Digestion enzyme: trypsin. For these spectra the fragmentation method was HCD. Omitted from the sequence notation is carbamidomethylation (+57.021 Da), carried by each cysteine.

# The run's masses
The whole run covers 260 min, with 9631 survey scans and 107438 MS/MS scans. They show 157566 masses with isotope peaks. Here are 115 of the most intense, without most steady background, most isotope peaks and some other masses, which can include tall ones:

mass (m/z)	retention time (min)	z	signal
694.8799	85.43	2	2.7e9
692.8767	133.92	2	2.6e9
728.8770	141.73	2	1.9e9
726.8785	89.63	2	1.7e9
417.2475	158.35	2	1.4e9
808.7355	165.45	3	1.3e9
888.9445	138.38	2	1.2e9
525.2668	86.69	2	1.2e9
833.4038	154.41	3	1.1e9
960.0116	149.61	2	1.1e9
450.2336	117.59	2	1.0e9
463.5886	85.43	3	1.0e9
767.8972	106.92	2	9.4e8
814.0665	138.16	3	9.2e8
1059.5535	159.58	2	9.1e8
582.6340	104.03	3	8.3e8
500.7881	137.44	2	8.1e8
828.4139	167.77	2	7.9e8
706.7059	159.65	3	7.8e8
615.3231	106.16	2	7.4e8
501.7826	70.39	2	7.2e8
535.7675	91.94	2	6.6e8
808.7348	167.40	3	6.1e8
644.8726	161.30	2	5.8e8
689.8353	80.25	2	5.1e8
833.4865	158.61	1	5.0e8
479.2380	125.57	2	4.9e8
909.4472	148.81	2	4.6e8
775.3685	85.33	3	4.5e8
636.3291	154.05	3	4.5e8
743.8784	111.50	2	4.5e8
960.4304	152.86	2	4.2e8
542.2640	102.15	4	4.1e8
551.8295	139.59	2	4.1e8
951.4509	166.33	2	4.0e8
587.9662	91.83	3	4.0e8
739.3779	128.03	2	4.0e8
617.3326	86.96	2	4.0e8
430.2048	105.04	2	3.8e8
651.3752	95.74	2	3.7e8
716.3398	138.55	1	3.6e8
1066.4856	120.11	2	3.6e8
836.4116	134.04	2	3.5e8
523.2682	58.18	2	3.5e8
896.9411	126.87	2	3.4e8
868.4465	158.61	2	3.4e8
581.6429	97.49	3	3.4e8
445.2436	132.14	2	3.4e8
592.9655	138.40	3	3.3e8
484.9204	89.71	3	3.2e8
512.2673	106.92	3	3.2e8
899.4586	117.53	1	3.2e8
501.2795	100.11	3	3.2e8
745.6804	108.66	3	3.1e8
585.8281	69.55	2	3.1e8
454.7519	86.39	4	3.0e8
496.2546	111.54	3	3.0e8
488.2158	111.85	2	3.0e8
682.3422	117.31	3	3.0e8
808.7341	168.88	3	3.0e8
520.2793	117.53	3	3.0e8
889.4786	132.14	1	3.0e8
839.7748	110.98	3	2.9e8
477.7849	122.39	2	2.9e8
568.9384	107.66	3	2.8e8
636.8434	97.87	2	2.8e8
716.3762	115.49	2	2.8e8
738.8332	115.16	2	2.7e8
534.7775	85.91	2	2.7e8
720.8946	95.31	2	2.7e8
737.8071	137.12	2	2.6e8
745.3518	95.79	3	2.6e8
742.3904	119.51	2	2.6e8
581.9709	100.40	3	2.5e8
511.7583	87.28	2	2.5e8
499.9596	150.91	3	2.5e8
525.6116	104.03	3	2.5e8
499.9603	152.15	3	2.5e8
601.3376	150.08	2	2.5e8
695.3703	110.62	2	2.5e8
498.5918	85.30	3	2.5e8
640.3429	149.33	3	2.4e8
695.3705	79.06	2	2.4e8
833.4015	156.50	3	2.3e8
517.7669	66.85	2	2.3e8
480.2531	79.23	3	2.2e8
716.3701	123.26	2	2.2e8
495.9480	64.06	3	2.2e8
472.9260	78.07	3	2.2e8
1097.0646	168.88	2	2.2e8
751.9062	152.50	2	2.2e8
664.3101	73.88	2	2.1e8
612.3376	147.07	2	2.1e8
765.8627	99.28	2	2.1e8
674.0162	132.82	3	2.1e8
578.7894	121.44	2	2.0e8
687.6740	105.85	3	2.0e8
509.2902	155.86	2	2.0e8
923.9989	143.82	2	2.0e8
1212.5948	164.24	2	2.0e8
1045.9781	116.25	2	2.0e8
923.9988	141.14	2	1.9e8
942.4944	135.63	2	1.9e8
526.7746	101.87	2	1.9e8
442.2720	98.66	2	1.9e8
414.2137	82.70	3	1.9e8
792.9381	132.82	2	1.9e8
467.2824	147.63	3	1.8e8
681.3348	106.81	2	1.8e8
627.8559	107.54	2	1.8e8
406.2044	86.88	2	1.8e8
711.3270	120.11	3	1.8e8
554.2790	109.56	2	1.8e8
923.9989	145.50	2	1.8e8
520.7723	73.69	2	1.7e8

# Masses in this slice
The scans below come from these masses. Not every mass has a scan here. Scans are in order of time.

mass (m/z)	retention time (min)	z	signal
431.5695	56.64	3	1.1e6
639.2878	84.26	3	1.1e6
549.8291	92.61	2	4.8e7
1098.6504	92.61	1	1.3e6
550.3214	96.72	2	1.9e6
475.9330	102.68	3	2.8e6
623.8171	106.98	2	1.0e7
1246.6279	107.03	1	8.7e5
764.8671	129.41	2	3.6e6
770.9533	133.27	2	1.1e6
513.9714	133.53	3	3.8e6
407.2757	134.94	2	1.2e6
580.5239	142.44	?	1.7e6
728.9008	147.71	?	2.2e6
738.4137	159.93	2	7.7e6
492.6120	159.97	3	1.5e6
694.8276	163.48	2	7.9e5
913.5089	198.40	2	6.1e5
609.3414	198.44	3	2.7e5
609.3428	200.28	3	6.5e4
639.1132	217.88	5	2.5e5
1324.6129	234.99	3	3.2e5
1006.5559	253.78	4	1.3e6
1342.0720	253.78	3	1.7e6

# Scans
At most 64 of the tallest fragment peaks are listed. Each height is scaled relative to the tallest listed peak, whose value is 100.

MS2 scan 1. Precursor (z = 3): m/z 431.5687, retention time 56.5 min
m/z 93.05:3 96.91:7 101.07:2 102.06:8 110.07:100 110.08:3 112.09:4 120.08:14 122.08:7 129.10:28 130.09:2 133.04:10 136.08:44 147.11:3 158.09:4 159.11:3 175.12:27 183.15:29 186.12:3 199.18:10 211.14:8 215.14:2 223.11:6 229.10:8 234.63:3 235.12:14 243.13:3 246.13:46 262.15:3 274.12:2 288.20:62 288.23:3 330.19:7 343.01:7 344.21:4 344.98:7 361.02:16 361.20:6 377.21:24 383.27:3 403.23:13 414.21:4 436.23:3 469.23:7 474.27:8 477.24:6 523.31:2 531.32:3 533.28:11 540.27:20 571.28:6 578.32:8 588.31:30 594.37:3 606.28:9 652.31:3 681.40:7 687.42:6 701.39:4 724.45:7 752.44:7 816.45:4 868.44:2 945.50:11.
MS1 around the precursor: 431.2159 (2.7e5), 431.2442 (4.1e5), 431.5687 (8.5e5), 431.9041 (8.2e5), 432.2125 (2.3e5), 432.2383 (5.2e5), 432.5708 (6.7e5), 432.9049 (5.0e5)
Interpreted peaks: 175.12 = y1 +R, 288.20 = y2 +L, 403.23 = y3 +D, 531.32 = y4 +K, 687.42 = y6 +VG, 344.21 = y6^2, 816.45 = y7 +E, 945.50 = y8 +E, 578.32 = y10^2 +PI, 235.12 = b2 +HP, 477.24 = b4 +IE, 606.28 = b5 +E, 158.09 = y1-NH3, 330.19 = b3-H2O, 469.23 = internal-PIEE, 102.06 = Imm-E, 110.07 = Imm-H, 112.09 = Imm-R-NH3
Assignment: HPIEEVGKDLR, probability 0.99

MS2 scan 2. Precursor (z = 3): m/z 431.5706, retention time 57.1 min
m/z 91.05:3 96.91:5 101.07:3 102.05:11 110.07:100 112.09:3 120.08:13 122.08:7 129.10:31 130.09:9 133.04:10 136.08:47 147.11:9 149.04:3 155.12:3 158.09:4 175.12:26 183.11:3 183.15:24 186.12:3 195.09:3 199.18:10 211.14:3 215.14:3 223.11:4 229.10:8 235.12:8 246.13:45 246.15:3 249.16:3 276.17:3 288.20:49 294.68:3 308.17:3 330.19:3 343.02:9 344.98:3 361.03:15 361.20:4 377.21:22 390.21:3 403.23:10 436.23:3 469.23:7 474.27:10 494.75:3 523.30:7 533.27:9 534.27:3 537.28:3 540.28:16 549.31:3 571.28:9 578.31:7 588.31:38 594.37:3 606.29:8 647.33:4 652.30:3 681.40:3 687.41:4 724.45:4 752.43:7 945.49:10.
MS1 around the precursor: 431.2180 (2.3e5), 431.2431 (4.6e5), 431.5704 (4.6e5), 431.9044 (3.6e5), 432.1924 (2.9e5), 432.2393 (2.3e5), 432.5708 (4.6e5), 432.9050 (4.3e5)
The same precursor as scan 1. Shared peaks include that scan's b2, b5, y1, y2, y3, y6, y8 and y10^2.
Interpreted peaks: 175.12 = y1 +R, 288.20 = y2 +L, 403.23 = y3 +D, 294.68 = y5^2 +GK, 687.41 = y6 +V, 945.49 = y8 +EE, 578.31 = y10^2 +PI, 235.12 = b2 +HP, 606.29 = b5 +IEE, 158.09 = y1-NH3, 330.19 = b3-H2O, 494.75 = b9-NH3^2, 469.23 = internal-PIEE, 102.05 = Imm-E, 110.07 = Imm-H, 112.09 = Imm-R-NH3
Assignment: HPIEEVGKDLR, probability 0.99

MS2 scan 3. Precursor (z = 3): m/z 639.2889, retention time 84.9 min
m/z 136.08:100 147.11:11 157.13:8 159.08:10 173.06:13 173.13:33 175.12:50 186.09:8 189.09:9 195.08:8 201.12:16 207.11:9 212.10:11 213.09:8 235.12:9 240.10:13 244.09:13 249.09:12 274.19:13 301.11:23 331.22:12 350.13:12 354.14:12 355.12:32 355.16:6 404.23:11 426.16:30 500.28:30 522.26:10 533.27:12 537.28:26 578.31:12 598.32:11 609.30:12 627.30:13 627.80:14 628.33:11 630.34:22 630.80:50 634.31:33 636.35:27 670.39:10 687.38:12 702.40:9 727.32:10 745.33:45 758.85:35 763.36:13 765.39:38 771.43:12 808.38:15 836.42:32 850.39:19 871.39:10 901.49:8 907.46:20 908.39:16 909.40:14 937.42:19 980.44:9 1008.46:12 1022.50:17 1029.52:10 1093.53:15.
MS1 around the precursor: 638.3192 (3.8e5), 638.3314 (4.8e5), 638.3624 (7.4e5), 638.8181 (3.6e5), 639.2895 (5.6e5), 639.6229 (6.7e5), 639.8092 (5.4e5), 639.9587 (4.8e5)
Interpreted peaks: 175.12 = y1 +R, 404.23 = y3 +QT, 533.27 = y4 +E, 634.31 = y5 +T, 763.36 = y6 +E, 850.39 = y7 +S, 937.42 = y8 +S, 1008.46 = y9 +A, 235.12 = b2 +HP, 745.33 = b6, 908.39 = b7 +Y, 727.32 = b6-H2O, 136.08 = Imm-Y
Assignment: HPEYFAYASSETEQTR, probability 0.99

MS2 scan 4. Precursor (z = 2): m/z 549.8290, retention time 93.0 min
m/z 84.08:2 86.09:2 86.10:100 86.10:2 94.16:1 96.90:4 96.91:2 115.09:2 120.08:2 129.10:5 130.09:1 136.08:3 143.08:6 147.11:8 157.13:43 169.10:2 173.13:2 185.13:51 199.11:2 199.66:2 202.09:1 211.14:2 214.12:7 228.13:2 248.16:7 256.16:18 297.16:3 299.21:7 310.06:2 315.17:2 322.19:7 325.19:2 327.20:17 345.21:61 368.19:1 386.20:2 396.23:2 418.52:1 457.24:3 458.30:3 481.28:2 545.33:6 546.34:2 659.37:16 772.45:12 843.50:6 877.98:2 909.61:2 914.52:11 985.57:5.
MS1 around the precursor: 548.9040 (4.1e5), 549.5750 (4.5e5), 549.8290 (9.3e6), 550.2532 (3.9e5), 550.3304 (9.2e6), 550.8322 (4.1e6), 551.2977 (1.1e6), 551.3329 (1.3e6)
Interpreted peaks: 147.11 = y1 +K, 248.16 = y2 +T, 345.21 = y3 +P, 458.30 = y4 +I, 545.33 = y5 +S, 659.37 = y6 +N, 772.45 = y7 +I, 843.50 = y8 +A, 985.57 = y10 +AA, 185.13 = b2 +IA, 256.16 = b3 +A, 327.20 = b4 +A, 129.10 = y1-H2O, 130.09 = y1-NH3, 157.13 = a2, 299.21 = a4, 115.09 = internal-AA-CO, 143.08 = internal-AA, 199.11 = internal-PT, 211.14 = internal-IP, 214.12 = internal-AAA, 228.13 = internal-IN, 297.16 = internal-INS-H2O, 315.17 = internal-INS, 386.20 = internal-AINS, 84.08 = Imm-K-NH3, 86.10 = Imm-L/I
Assignment: IAAAINSIPTK, probability 0.99

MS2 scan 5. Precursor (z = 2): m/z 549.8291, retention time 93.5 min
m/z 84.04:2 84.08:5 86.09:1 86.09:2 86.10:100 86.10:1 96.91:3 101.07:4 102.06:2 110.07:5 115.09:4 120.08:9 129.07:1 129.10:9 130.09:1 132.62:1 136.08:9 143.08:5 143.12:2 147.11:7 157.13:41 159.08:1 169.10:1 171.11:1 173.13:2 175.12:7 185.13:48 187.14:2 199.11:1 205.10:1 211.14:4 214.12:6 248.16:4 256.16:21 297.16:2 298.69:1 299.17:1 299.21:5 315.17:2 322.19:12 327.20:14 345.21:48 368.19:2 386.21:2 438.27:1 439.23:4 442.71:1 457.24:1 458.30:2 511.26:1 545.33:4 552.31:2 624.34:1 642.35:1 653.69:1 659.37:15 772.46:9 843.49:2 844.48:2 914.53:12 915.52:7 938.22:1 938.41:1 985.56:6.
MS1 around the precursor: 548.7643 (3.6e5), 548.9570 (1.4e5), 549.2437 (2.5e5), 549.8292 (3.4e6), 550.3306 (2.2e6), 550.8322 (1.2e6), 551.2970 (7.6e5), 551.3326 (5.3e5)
The same precursor as scan 4. Recurring here: that scan's y2, y3, y4, y5, y6, y7, y8 and y10.
Interpreted peaks: 147.11 = y1 +K, 248.16 = y2 +T, 345.21 = y3 +P, 458.30 = y4 +I, 545.33 = y5 +S, 659.37 = y6 +N, 772.46 = y7 +I, 843.49 = y8 +A, 914.53 = y9 +A, 985.56 = y10 +A, 185.13 = b2 +IA, 256.16 = b3 +A, 327.20 = b4 +A, 129.10 = y1-H2O, 130.09 = y1-NH3, 642.35 = y6-NH3, 624.34 = b7-NH3, 157.13 = a2, 299.21 = a4, 115.09 = internal-AA-CO, 143.08 = internal-AA, 171.11 = internal-PT-CO, 199.11 = internal-PT, 211.14 = internal-IP, 214.12 = internal-AAA, 297.16 = internal-INS-H2O, 299.17 = internal-AIN, 315.17 = internal-INS, 84.08 = Imm-K-NH3, 86.10 = Imm-L/I
Assignment: IAAAINSIPTK, probability 0.99

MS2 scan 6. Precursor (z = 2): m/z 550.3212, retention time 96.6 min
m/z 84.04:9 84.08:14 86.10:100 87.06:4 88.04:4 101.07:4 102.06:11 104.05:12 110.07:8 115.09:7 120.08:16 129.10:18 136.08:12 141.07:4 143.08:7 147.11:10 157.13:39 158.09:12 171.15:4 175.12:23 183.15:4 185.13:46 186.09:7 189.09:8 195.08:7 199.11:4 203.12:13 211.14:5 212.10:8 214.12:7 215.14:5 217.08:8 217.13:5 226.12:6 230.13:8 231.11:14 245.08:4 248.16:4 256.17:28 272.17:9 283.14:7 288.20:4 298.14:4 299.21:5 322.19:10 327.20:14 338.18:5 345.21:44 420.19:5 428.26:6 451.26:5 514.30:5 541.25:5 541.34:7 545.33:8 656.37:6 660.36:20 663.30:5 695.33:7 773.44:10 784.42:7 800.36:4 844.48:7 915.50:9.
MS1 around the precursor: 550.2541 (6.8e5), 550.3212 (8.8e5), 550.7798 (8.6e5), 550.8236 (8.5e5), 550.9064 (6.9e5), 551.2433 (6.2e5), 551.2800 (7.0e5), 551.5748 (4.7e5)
Against scan 5, the neutral mass is about 0.98 Da heavier. Shared peaks include scan 5's b2, b3, b4, y1, y2, y3 and y5. Moved by the same mass: scan 5's y6 to 660.36, y7 to 773.44, y8 to 844.48.
Interpreted peaks: 147.11 = y1 +K, 248.16 = y2 +T, 345.21 = y3 +P, 545.33 = y5 +SI, 660.36 = y6 +N[Deamidated], 773.44 = y7 +I, 844.48 = y8 +A, 185.13 = b2 +IA, 256.17 = b3 +A, 327.20 = b4 +A, 129.10 = y1-H2O, 157.13 = a2, 299.21 = a4, 115.09 = internal-AA-CO, 143.08 = internal-AA, 183.15 = internal-IP-CO, 199.11 = internal-PT, 211.14 = internal-IP, 214.12 = internal-AAA, 84.08 = Imm-K-NH3, 86.10 = Imm-L/I
Assignment: IAAAIN[Deamidated]SIPTK, probability 0.99

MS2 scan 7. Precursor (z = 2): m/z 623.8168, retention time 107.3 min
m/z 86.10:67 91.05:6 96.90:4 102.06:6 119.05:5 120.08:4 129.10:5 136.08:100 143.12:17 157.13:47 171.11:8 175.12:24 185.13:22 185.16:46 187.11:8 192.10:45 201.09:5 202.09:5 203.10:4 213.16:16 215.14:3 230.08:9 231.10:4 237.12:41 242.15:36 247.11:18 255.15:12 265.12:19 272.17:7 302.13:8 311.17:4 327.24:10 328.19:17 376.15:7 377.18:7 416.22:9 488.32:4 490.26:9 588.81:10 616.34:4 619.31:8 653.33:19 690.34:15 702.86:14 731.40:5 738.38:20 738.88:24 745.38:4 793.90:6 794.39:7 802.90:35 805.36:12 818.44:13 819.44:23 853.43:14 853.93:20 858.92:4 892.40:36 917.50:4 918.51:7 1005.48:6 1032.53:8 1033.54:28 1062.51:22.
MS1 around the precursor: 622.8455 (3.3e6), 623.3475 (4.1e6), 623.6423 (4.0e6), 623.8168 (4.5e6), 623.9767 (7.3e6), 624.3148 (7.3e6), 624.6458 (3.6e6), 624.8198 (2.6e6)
Interpreted peaks: 175.12 = y1 +R, 377.18 = y3 +SD, 490.26 = y4 +I, 619.31 = y5 +E, 690.34 = y6 +A, 805.36 = y7 +D, 892.40 = y8 +S, 1005.48 = y9 +L, 1062.51 = y10 +G, 185.13 = b2 +AL, 242.15 = b3 +G, 157.13 = a2, 86.10 = Imm-L/I, 102.06 = Imm-E
Assignment: ALGLSDAEISDR, probability 0.99
Likely interfering peptide: LVDVSQDTIVR/2 at m/z 622.85, with 213.16 = b2, 328.19 = b3, 488.32 = y4, 731.40 = y6, 818.44 = y7, 917.50 = y8, 1032.53 = y9

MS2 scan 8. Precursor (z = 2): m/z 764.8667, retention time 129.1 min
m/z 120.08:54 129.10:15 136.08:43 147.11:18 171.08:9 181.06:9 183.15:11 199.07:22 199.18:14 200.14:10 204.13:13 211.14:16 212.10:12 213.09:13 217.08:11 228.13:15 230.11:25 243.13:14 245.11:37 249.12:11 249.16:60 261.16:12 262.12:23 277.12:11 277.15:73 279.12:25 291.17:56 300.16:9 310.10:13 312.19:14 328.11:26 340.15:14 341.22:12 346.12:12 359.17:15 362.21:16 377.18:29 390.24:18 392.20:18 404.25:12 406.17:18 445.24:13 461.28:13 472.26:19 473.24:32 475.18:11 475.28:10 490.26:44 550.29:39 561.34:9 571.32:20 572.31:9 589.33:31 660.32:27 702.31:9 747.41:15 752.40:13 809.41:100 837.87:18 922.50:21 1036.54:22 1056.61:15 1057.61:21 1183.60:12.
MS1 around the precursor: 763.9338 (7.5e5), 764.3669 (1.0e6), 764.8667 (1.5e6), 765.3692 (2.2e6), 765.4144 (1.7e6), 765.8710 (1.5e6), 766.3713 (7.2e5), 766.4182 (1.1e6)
Interpreted peaks: 147.11 = y1 +K, 204.13 = y2 +G, 291.17 = y3 +S, 404.25 = y4 +I, 475.28 = y5 +A, 589.33 = y6 +N, 752.40 = y7 +Y, 809.41 = y8 +G, 922.50 = y9 +I, 1036.54 = y10 +N, 1183.60 = y11 +F, 217.08 = b2 +ES, 346.12 = b3 +E, 129.10 = y1-H2O, 571.32 = y6-H2O, 572.31 = y6-NH3, 199.07 = b2-H2O, 328.11 = b3-H2O, 475.18 = b4-H2O, 702.31 = b6-H2O, 406.17 = internal-GYNA, 120.08 = Imm-F, 136.08 = Imm-Y
Assignment: ESEFNIGYNAISGK, probability 0.99

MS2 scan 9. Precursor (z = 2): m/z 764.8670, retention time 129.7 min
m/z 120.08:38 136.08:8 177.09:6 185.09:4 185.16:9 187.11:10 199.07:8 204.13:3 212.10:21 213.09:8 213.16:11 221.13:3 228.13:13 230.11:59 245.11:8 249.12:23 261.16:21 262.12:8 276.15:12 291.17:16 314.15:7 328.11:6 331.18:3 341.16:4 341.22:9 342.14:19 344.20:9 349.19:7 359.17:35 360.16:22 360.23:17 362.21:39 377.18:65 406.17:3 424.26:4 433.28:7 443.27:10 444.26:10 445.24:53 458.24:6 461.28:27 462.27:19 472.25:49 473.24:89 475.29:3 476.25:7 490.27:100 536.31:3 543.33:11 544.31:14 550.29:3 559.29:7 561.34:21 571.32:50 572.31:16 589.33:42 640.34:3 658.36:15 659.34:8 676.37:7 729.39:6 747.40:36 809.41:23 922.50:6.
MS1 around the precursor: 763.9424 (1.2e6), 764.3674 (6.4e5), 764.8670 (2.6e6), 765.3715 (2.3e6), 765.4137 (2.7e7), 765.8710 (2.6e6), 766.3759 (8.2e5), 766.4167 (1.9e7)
Same precursor as scan 8. Shared peaks include that scan's y2, y3, y5, y6, y8 and y9.
Interpreted peaks: 204.13 = y2 +GK, 291.17 = y3 +S, 475.29 = y5 +AI, 589.33 = y6 +N, 809.41 = y8 +GY, 922.50 = y9 +I, 187.11 = y2-NH3, 571.32 = y6-H2O, 572.31 = y6-NH3, 199.07 = b2-H2O, 328.11 = b3-H2O, 120.08 = Imm-F, 136.08 = Imm-Y
Assignment: ESEFNIGYNAISGK, probability 0.85; else other, probability 0.15

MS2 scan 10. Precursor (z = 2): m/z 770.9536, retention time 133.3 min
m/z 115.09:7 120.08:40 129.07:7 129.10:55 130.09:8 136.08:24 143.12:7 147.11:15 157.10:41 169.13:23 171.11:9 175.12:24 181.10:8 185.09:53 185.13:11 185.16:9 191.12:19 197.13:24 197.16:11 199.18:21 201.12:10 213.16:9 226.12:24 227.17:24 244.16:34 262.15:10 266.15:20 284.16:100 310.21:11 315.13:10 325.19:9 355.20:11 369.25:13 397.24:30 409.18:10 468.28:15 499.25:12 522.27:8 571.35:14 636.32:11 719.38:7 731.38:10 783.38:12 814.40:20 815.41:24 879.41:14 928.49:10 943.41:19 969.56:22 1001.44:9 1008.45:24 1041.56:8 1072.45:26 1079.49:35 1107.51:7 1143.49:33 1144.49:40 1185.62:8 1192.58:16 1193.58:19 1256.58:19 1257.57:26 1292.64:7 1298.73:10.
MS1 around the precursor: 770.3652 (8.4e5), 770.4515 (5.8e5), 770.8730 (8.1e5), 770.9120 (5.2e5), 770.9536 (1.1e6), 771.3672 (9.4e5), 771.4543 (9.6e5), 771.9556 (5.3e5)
Interpreted peaks: 147.11 = y1 +K, 244.16 = y2 +P, 969.56 = y9, 1185.62 = y11 +TD, 1298.73 = y12 +L, 571.35 = b5, 129.10 = y1-H2O, 130.09 = y1-NH3
Assignment: KILTDPLSIDVTPK with an M+1 precursor, probability 0.65; else other, probability 0.35

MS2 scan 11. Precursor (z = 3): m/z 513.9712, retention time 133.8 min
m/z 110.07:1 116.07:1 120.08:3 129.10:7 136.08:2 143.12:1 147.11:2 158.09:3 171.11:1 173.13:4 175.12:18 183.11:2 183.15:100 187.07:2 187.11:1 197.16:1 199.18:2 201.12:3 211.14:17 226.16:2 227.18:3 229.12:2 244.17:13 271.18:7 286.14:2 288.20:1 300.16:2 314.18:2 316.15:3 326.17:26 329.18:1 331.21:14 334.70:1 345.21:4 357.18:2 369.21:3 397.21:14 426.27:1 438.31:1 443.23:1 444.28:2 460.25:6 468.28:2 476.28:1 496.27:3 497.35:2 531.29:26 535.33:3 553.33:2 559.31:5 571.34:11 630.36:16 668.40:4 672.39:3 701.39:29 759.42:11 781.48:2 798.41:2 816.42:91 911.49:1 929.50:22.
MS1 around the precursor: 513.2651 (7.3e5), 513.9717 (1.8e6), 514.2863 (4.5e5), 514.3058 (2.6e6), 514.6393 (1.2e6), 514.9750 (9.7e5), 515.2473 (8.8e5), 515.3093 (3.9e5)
Interpreted peaks: 147.11 = y1 +K, 244.17 = y2 +P, 345.21 = y3 +T, 444.28 = y4 +V, 559.31 = y5 +D, 672.39 = y6 +I, 759.42 = y7 +S, 571.34 = b5, 668.40 = b6 +P, 334.70 = b6^2, 781.48 = b7 +L, 129.10 = y1-H2O, 226.16 = y2-H2O, 426.27 = y4-H2O, 476.28 = y9-H2O^2, 438.31 = b4-H2O, 553.33 = b5-H2O
Assignment: KILTDPLSIDVTPK, probability 0.90

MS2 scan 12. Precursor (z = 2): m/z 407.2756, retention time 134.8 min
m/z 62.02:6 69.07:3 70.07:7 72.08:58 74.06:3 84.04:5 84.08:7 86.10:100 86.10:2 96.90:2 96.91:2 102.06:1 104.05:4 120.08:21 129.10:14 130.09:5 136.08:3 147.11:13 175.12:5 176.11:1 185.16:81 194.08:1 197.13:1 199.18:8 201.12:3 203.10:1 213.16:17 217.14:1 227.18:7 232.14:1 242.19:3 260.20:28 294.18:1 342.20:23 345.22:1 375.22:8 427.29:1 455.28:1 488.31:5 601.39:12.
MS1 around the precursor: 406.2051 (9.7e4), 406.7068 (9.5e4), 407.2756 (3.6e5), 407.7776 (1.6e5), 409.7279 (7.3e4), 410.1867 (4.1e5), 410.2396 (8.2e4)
Interpreted peaks: 147.11 = y1 +K, 260.20 = y2 +L, 375.22 = y3 +D, 488.31 = y4 +L, 601.39 = y5 +L, 213.16 = b2 +VI, 129.10 = y1-H2O, 130.09 = y1-NH3, 242.19 = y2-H2O, 185.16 = a2, 199.18 = internal-IL-CO, 227.18 = internal-IL, 342.20 = internal-LLD, 72.08 = Imm-V, 84.08 = Imm-K-NH3, 86.10 = Imm-L/I
Assignment: VILLDLK, probability 0.99

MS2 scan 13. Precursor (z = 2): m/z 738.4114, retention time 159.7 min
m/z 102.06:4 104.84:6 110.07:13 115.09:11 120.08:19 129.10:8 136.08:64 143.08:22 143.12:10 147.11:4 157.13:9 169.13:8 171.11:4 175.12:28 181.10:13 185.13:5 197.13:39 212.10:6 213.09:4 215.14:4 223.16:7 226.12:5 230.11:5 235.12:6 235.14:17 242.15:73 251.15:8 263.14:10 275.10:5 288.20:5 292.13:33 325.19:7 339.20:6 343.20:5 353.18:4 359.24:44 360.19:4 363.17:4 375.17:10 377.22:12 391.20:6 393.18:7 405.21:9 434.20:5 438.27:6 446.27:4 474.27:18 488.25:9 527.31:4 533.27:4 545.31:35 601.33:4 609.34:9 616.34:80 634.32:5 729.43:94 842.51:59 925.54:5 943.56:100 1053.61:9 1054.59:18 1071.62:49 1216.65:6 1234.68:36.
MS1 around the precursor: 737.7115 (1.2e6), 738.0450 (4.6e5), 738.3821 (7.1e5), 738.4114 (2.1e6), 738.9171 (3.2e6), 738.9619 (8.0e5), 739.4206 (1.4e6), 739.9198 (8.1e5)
Interpreted peaks: 175.12 = y1 +R, 288.20 = y2 +L, 359.24 = y3 +A, 474.27 = y4 +D, 545.31 = y5 +A, 616.34 = y6 +A, 729.43 = y7 +L, 842.51 = y8 +L, 943.56 = y9 +T, 1071.62 = y10 +Q, 1234.68 = y11 +Y, 143.08 = b2 +AA, 242.15 = b3 +V, 405.21 = b4 +Y, 533.27 = b5 +Q, 634.32 = b6 +T, 925.54 = y9-H2O, 1053.61 = y10-H2O, 1054.59 = y10-NH3, 527.31 = y10-H2O^2, 609.34 = y11-NH3^2, 115.09 = a2, 377.22 = a4, 143.12 = internal-AV-CO, 157.13 = internal-LA-CO, 171.11 = internal-AV, 185.13 = internal-LA, 197.13 = internal-TL-H2O, 212.10 = internal-QT-H2O, 215.14 = internal-TL, 230.11 = internal-QT, 235.14 = internal-VY-CO, 263.14 = internal-VY, 292.13 = internal-YQ, 325.19 = internal-QTL-H2O, 343.20 = internal-QTL, 375.17 = internal-YQT-H2O, 391.20 = internal-VYQ, 393.18 = internal-YQT, 136.08 = Imm-Y
Assignment: AAVYQTLLAADALR, probability 0.99

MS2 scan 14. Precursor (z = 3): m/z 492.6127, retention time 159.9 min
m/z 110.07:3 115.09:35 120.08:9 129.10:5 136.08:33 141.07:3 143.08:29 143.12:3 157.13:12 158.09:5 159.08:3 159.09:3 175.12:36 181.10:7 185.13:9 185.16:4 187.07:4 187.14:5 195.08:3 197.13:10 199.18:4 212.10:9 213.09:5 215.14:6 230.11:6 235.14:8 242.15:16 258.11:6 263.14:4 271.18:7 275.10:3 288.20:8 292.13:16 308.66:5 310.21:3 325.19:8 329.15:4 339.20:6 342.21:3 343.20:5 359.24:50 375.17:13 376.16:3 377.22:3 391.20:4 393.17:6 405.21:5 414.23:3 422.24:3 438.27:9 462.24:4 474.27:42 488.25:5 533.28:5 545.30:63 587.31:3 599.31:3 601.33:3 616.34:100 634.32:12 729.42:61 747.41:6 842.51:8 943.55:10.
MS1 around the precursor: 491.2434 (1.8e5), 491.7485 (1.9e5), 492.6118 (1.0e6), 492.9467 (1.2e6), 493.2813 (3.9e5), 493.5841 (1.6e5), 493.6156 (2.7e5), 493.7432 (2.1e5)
Same neutral mass as scan 13, in a different charge state and at about the same time. Recurring here: scan 13's y2, y3, y4, y5, y6, y7, y8 and y9.
Interpreted peaks: 175.12 = y1 +R, 288.20 = y2 +L, 359.24 = y3 +A, 474.27 = y4 +D, 545.30 = y5 +A, 616.34 = y6 +A, 729.42 = y7 +L, 842.51 = y8 +L, 943.55 = y9 +T, 143.08 = b2 +AA, 242.15 = b3 +V, 405.21 = b4 +Y, 533.28 = b5 +Q, 634.32 = b6 +T, 747.41 = b7 +L, 158.09 = y1-NH3, 271.18 = y2-NH3, 342.21 = y3-NH3, 115.09 = a2, 377.22 = a4, 157.13 = internal-LA-CO, 159.08 = internal-AD-CO, 185.13 = internal-LA, 187.07 = internal-AD, 187.14 = internal-TL-CO, 197.13 = internal-TL-H2O, 212.10 = internal-QT-H2O, 215.14 = internal-TL, 230.11 = internal-QT, 235.14 = internal-VY-CO, 258.11 = internal-AAD, 263.14 = internal-VY, 292.13 = internal-YQ, 325.19 = internal-QTL-H2O, 329.15 = internal-AADA, 343.20 = internal-QTL, 375.17 = internal-YQT-H2O, 391.20 = internal-VYQ, 393.17 = internal-YQT, 136.08 = Imm-Y
Assignment: AAVYQTLLAADALR, probability 0.99

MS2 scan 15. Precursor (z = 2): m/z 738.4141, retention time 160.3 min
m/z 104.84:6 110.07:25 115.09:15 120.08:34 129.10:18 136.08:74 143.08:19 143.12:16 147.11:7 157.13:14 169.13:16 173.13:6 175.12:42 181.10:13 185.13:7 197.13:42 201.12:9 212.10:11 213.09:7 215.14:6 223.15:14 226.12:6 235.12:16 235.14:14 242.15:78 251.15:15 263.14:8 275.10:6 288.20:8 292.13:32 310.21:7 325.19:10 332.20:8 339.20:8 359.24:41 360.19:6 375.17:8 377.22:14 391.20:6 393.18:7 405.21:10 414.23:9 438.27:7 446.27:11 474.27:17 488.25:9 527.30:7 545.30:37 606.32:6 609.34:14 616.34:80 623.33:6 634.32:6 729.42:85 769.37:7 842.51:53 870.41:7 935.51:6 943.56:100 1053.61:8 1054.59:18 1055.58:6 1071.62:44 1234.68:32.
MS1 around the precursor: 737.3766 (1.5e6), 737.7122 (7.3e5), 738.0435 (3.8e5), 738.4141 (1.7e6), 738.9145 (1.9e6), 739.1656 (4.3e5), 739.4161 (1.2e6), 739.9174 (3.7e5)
The same neutral mass as scan 14, in a different charge state and at about the same time. Recurring here: scan 14's y2, y3, y4, y5, y6, y7, y8 and y9.
Interpreted peaks: 175.12 = y1 +R, 288.20 = y2 +L, 359.24 = y3 +A, 474.27 = y4 +D, 545.30 = y5 +A, 616.34 = y6 +A, 729.42 = y7 +L, 842.51 = y8 +L, 943.56 = y9 +T, 1071.62 = y10 +Q, 1234.68 = y11 +Y, 143.08 = b2 +AA, 242.15 = b3 +V, 405.21 = b4 +Y, 634.32 = b6 +QT, 1053.61 = y10-H2O, 1054.59 = y10-NH3, 527.30 = y10-H2O^2, 609.34 = y11-NH3^2, 115.09 = a2, 377.22 = a4, 606.32 = a6, 157.13 = internal-LA-CO, 185.13 = internal-LA, 197.13 = internal-TL-H2O, 215.14 = internal-TL, 235.14 = internal-VY-CO, 263.14 = internal-VY, 292.13 = internal-YQ, 375.17 = internal-YQT-H2O, 391.20 = internal-VYQ, 393.18 = internal-YQT, 136.08 = Imm-Y
Assignment: AAVYQTLLAADALR, probability 0.99

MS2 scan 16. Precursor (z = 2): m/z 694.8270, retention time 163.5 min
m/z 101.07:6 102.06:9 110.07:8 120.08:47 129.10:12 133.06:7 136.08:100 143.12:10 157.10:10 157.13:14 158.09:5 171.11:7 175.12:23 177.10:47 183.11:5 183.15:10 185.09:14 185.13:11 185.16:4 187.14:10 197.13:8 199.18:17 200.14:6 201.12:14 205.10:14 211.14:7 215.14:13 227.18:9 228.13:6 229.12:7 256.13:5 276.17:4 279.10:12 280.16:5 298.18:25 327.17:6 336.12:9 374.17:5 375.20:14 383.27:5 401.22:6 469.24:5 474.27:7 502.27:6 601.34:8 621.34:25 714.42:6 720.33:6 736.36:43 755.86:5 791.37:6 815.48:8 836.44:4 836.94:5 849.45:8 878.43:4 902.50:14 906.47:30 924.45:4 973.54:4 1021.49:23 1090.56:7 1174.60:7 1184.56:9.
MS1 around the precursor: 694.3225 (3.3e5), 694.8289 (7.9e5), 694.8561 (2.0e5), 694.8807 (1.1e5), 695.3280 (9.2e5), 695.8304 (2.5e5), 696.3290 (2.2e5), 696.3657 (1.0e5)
Interpreted peaks: 375.20 = y3 +RAE, 474.27 = y4 +V, 621.34 = y5 +F, 736.36 = y6 +D, 849.45 = y7 +I, 906.47 = y8 +G, 1021.49 = y9 +D, 1184.56 = y10 +Y, 205.10 = b2 +GF, 177.10 = a2, 143.12 = internal-GI-CO, 171.11 = internal-GI, 201.12 = internal-ID-CO, 229.12 = internal-ID, 279.10 = internal-YD, 336.12 = internal-YDG, 102.06 = Imm-E, 120.08 = Imm-F, 136.08 = Imm-Y
Assignment: GFYDGIDFVRAE, probability 0.99

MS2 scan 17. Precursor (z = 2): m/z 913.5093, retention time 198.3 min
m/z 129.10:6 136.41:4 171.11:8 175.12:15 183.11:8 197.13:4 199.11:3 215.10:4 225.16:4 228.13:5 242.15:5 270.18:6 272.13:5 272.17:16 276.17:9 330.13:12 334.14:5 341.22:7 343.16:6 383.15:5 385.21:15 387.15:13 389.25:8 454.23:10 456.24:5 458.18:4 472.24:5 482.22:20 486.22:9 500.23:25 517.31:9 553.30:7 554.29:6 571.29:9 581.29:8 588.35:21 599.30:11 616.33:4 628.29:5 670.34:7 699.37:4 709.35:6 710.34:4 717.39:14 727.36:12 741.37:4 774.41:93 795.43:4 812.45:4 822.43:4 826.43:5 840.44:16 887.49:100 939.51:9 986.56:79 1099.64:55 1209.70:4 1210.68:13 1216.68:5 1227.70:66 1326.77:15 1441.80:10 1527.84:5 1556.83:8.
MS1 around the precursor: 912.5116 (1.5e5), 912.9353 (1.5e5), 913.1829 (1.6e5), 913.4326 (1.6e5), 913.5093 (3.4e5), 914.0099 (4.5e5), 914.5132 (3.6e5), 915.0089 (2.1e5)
Interpreted peaks: 175.12 = y1 +R, 276.17 = y2 +T, 389.25 = y3 +L, 517.31 = y4 +Q, 588.35 = y5 +A, 717.39 = y6 +E, 774.41 = y7 +G, 887.49 = y8 +L, 986.56 = y9 +V, 1556.83 = y14, 171.11 = b2 +LG, 270.18 = b3 +V, 741.37 = b7, 840.44 = b8 +V, 939.51 = b9 +V, 699.37 = y6-H2O, 822.43 = b8-H2O, 812.45 = a8, 215.10 = internal-DV, 228.13 = internal-VQ, 242.15 = internal-QL, 343.16 = internal-DVQ
Assignment: LGVEDVQVVLGEAQLTR, probability 0.80; else LGVDEVQVVLGEAQLTR, probability 0.10

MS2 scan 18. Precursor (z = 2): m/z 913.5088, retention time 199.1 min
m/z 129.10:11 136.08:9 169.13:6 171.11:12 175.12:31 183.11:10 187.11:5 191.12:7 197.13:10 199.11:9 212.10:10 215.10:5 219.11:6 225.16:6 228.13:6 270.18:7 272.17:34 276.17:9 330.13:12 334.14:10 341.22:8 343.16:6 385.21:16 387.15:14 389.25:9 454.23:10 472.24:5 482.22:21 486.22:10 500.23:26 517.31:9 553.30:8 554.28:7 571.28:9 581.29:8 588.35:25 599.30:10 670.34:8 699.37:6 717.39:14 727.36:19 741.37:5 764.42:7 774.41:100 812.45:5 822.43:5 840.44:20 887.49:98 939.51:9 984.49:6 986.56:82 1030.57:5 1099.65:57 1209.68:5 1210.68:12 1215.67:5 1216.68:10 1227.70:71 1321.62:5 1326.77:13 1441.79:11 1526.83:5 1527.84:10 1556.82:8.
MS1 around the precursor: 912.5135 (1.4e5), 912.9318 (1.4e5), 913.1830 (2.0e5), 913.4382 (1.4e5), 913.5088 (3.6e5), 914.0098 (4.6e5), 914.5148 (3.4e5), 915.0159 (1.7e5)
Interpreted peaks: 175.12 = y1 +R, 276.17 = y2 +T, 389.25 = y3 +L, 517.31 = y4 +Q, 588.35 = y5 +A, 717.39 = y6 +E, 774.41 = y7 +G, 887.49 = y8 +L, 986.56 = y9 +V, 1556.82 = y14, 171.11 = b2 +LG, 270.18 = b3 +V, 741.37 = b7, 840.44 = b8 +V, 939.51 = b9 +V, 699.37 = y6-H2O, 822.43 = b8-H2O, 812.45 = a8, 187.11 = internal-DV-CO, 215.10 = internal-DV, 228.13 = internal-VQ, 343.16 = internal-DVQ
Assignment: LGVEDVQVVLGEAQLTR, probability 0.95

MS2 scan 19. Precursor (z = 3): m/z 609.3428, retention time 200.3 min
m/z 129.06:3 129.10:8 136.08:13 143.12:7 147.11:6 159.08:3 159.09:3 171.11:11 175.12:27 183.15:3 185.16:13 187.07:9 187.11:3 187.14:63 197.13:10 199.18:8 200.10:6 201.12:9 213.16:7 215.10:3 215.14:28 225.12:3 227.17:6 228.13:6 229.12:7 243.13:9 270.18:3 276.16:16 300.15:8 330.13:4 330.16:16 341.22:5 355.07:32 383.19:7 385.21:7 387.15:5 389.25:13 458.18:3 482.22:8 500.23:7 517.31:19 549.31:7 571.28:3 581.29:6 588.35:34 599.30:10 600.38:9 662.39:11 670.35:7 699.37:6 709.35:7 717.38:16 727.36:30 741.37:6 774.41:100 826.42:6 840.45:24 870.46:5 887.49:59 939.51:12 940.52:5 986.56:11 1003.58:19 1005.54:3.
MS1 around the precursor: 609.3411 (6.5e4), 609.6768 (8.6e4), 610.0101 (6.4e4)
Same neutral mass as scan 18, at another charge. Shared peaks include scan 18's y2, y3, y4, y5, y6, y7, y8 and y9.
Interpreted peaks: 175.12 = y1 +R, 276.16 = y2 +T, 389.25 = y3 +L, 517.31 = y4 +Q, 588.35 = y5 +A, 717.38 = y6 +E, 774.41 = y7 +G, 887.49 = y8 +L, 986.56 = y9 +V, 171.11 = b2 +LG, 270.18 = b3 +V, 741.37 = b7, 840.45 = b8 +V, 939.51 = b9 +V, 870.46 = y8-NH3, 143.12 = a2, 159.08 = internal-GE-CO, 185.16 = internal-VL-CO, 187.07 = internal-GE, 187.11 = internal-DV-CO, 187.14 = internal-LT-CO, 197.13 = internal-LT-H2O, 200.10 = internal-AQ, 201.12 = internal-VE-CO, 213.16 = internal-VL, 215.10 = internal-DV, 215.14 = internal-LT, 228.13 = internal-VQ, 229.12 = internal-VE, 300.15 = internal-LGE
Assignment: LGVEDVQVVLGEAQLTR, probability 0.90

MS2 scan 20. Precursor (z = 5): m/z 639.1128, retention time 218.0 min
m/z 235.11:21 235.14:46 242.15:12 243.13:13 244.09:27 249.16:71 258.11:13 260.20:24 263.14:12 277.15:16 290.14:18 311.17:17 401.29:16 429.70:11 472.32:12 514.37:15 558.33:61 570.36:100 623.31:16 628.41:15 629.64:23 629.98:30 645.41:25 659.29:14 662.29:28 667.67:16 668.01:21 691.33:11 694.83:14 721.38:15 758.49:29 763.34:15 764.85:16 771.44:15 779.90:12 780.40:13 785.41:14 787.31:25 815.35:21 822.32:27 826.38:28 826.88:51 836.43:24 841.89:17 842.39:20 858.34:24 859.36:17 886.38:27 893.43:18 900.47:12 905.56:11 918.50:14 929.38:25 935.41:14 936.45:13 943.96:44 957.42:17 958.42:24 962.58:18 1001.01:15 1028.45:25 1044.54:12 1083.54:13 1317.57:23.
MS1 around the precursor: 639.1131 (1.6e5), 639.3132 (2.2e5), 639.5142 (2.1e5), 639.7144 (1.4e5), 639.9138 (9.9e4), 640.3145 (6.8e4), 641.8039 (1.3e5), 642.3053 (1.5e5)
Interpreted peaks: -
Assignment: no peptide assigned

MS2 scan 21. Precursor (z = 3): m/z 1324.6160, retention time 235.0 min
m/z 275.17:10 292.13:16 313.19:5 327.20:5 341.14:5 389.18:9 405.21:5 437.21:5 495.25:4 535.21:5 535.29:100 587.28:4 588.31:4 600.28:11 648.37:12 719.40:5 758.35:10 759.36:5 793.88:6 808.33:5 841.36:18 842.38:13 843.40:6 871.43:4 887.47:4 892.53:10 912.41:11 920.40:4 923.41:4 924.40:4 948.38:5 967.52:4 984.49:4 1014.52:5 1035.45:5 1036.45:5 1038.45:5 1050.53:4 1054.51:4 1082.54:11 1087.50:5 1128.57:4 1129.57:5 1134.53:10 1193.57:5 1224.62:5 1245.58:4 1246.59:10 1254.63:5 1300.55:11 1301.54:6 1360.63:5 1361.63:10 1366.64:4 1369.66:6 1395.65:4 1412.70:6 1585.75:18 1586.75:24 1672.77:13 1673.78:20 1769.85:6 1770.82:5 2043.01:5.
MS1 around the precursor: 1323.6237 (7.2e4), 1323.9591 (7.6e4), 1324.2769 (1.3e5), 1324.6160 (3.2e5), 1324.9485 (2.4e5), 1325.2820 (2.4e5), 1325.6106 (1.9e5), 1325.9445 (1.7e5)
Interpreted peaks: 275.17 = y2 +QK, 535.29 = y4 +PY, 648.37 = y5 +L, 719.40 = y6 +A, 967.52 = y8 +TF, 1082.54 = y9 +D, 1360.63 = y11 +DY, 1585.75 = y13 +PQ, 1672.77 = y14 +S, 292.13 = b2 +YQ, 405.21 = b3 +I, 808.33 = b7, 1035.45 = b9 +QV, 1134.53 = b10 +V, 327.20 = internal-QVV, 341.14 = internal-PQD, 389.18 = internal-PYQ, 1036.45 = b9 isotope, 1361.63 = y11 isotope, 1586.75 = y13 isotope, 1673.78 = y14 isotope
Assignment: YQIDCGAQVVQMFDSWAGQLSPQDYDTFALPYQK with an M+2 precursor, probability 0.85; else other, probability 0.15

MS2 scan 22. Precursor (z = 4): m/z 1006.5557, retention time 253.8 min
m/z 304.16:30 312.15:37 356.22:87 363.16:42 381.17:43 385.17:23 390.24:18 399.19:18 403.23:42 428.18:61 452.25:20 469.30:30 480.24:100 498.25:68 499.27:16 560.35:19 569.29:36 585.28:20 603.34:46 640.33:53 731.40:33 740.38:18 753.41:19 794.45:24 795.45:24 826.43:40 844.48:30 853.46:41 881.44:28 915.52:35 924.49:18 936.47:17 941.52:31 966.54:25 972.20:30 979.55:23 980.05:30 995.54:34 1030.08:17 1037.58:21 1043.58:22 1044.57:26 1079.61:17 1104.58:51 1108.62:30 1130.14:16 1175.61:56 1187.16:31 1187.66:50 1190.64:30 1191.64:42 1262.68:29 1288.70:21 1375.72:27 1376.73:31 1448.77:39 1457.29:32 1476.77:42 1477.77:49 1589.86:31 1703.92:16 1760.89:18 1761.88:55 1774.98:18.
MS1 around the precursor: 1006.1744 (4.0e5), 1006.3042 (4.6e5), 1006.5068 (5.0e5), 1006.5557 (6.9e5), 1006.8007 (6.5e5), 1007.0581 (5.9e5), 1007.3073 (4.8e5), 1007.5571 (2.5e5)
Interpreted peaks: 390.24 = y3 +SKR, 560.35 = y5 +GI, 794.45 = y7 +YA, 941.52 = y8 +F, 1104.58 = y9 +Y, 1175.61 = y10 +A, 1288.70 = y11 +L, 1375.72 = y12 +S, 1476.77 = y13 +T, 1589.86 = y14 +L, 979.55 = y18^2, 1079.61 = y20^2 +TV, 1130.14 = y21^2 +T, 1187.16 = y22^2 +N, 1457.29 = y27^2, 995.54 = y28^3 +A, 356.22 = b3 +LIE, 469.30 = b4 +L, 853.46 = b8, 966.54 = b9 +L, 1037.58 = b10 +A, 1108.62 = b11 +A, 924.49 = y8-NH3, 1448.77 = y27-NH3^2, 1187.66 = b12-H2O, 385.17 = internal-PASE, 428.18 = internal-PTND, 498.25 = internal-PASEL, 569.29 = internal-PASELA, 980.05 = y18^2 isotope, 1376.73 = y12 isotope, 1477.77 = y13 isotope
Assignment: LIELPASELAAPTNDINTTVALALLTSLAYFYAGISKR with an M+2 precursor, probability 0.95

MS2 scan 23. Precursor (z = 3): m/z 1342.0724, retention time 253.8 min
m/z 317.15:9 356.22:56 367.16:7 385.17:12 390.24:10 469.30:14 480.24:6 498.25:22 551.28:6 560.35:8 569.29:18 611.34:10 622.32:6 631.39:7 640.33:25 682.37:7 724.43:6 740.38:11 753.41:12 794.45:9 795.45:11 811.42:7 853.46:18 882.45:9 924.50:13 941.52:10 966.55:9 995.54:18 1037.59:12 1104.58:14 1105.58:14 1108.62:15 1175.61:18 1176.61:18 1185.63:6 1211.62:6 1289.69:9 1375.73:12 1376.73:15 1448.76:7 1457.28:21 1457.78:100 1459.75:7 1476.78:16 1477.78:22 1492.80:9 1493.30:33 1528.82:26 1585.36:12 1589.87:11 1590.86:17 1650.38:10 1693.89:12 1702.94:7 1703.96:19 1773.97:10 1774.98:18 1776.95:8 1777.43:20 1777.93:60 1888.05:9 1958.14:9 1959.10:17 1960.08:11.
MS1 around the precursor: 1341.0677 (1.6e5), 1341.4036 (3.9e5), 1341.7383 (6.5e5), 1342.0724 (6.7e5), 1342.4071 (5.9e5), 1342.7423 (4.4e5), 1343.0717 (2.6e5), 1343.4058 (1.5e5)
Interpreted peaks: 390.24 = y3 +SKR, 560.35 = y5 +GI, 631.39 = y6 +A, 794.45 = y7 +Y, 941.52 = y8 +F, 1104.58 = y9 +Y, 1175.61 = y10 +A, 1375.73 = y12 +SL, 1476.78 = y13 +T, 1589.87 = y14 +L, 1702.94 = y15 +L, 1773.97 = y16 +A, 1457.78 = y27^2, 1493.30 = y28^2 +A, 1528.82 = y29^2 +A, 1585.36 = y30^2 +L, 1777.43 = y34^2, 356.22 = b3 +LIE, 469.30 = b4 +L, 724.43 = b7 +PAS, 853.46 = b8 +E, 966.55 = b9 +L, 1037.59 = b10 +A, 1108.62 = b11 +A, 924.50 = y8-NH3, 1459.75 = y13-NH3, 1448.76 = y27-H2O^2, 385.17 = internal-PASE, 498.25 = internal-PASEL, 569.29 = internal-PASELA, 795.45 = y7 isotope, 1105.58 = y9 isotope, 1176.61 = y10 isotope, 1376.73 = y12 isotope, 1477.78 = y13 isotope, 1590.86 = y14 isotope, 1703.96 = y15 isotope, 1774.98 = y16 isotope, 1777.93 = y34^2 isotope
Assignment: LIELPASELAAPTN[Deamidated]DINTTVALALLTSLAYFYAGISKR with an M+2 precursor, probability 0.45; else LIELPASELAAPTNDIN[Deamidated]TTVALALLTSLAYFYAGISKR with an M+2 precursor, probability 0.40; else other, probability 0.15

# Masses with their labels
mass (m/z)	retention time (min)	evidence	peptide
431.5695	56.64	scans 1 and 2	HPIEEVGKDLR
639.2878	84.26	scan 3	HPEYFAYASSETEQTR
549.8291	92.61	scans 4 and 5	IAAAINSIPTK
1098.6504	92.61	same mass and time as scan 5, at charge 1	IAAAINSIPTK
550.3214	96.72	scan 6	IAAAIN[Deamidated]SIPTK
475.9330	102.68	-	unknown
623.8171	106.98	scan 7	ALGLSDAEISDR
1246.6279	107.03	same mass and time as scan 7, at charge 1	ALGLSDAEISDR
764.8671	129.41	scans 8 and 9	ESEFNIGYNAISGK
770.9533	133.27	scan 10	KILTDPLSIDVTPK with an M+1 precursor (uncertain)
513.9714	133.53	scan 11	KILTDPLSIDVTPK
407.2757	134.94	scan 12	VILLDLK
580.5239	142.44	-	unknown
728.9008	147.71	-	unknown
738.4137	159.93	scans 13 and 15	AAVYQTLLAADALR
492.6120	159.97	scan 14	AAVYQTLLAADALR
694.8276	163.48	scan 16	GFYDGIDFVRAE
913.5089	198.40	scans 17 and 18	LGVEDVQVVLGEAQLTR
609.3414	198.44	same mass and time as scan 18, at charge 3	LGVEDVQVVLGEAQLTR
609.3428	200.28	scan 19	LGVEDVQVVLGEAQLTR
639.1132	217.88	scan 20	unknown
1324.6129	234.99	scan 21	YQIDCGAQVVQMFDSWAGQLSPQDYDTFALPYQK with an M+2 precursor
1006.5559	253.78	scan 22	LIELPASELAAPTNDINTTVALALLTSLAYFYAGISKR with an M+2 precursor
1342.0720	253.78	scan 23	LIELPASELAAPTN[Deamidated]DINTTVALALLTSLAYFYAGISKR with an M+2 precursor (uncertain)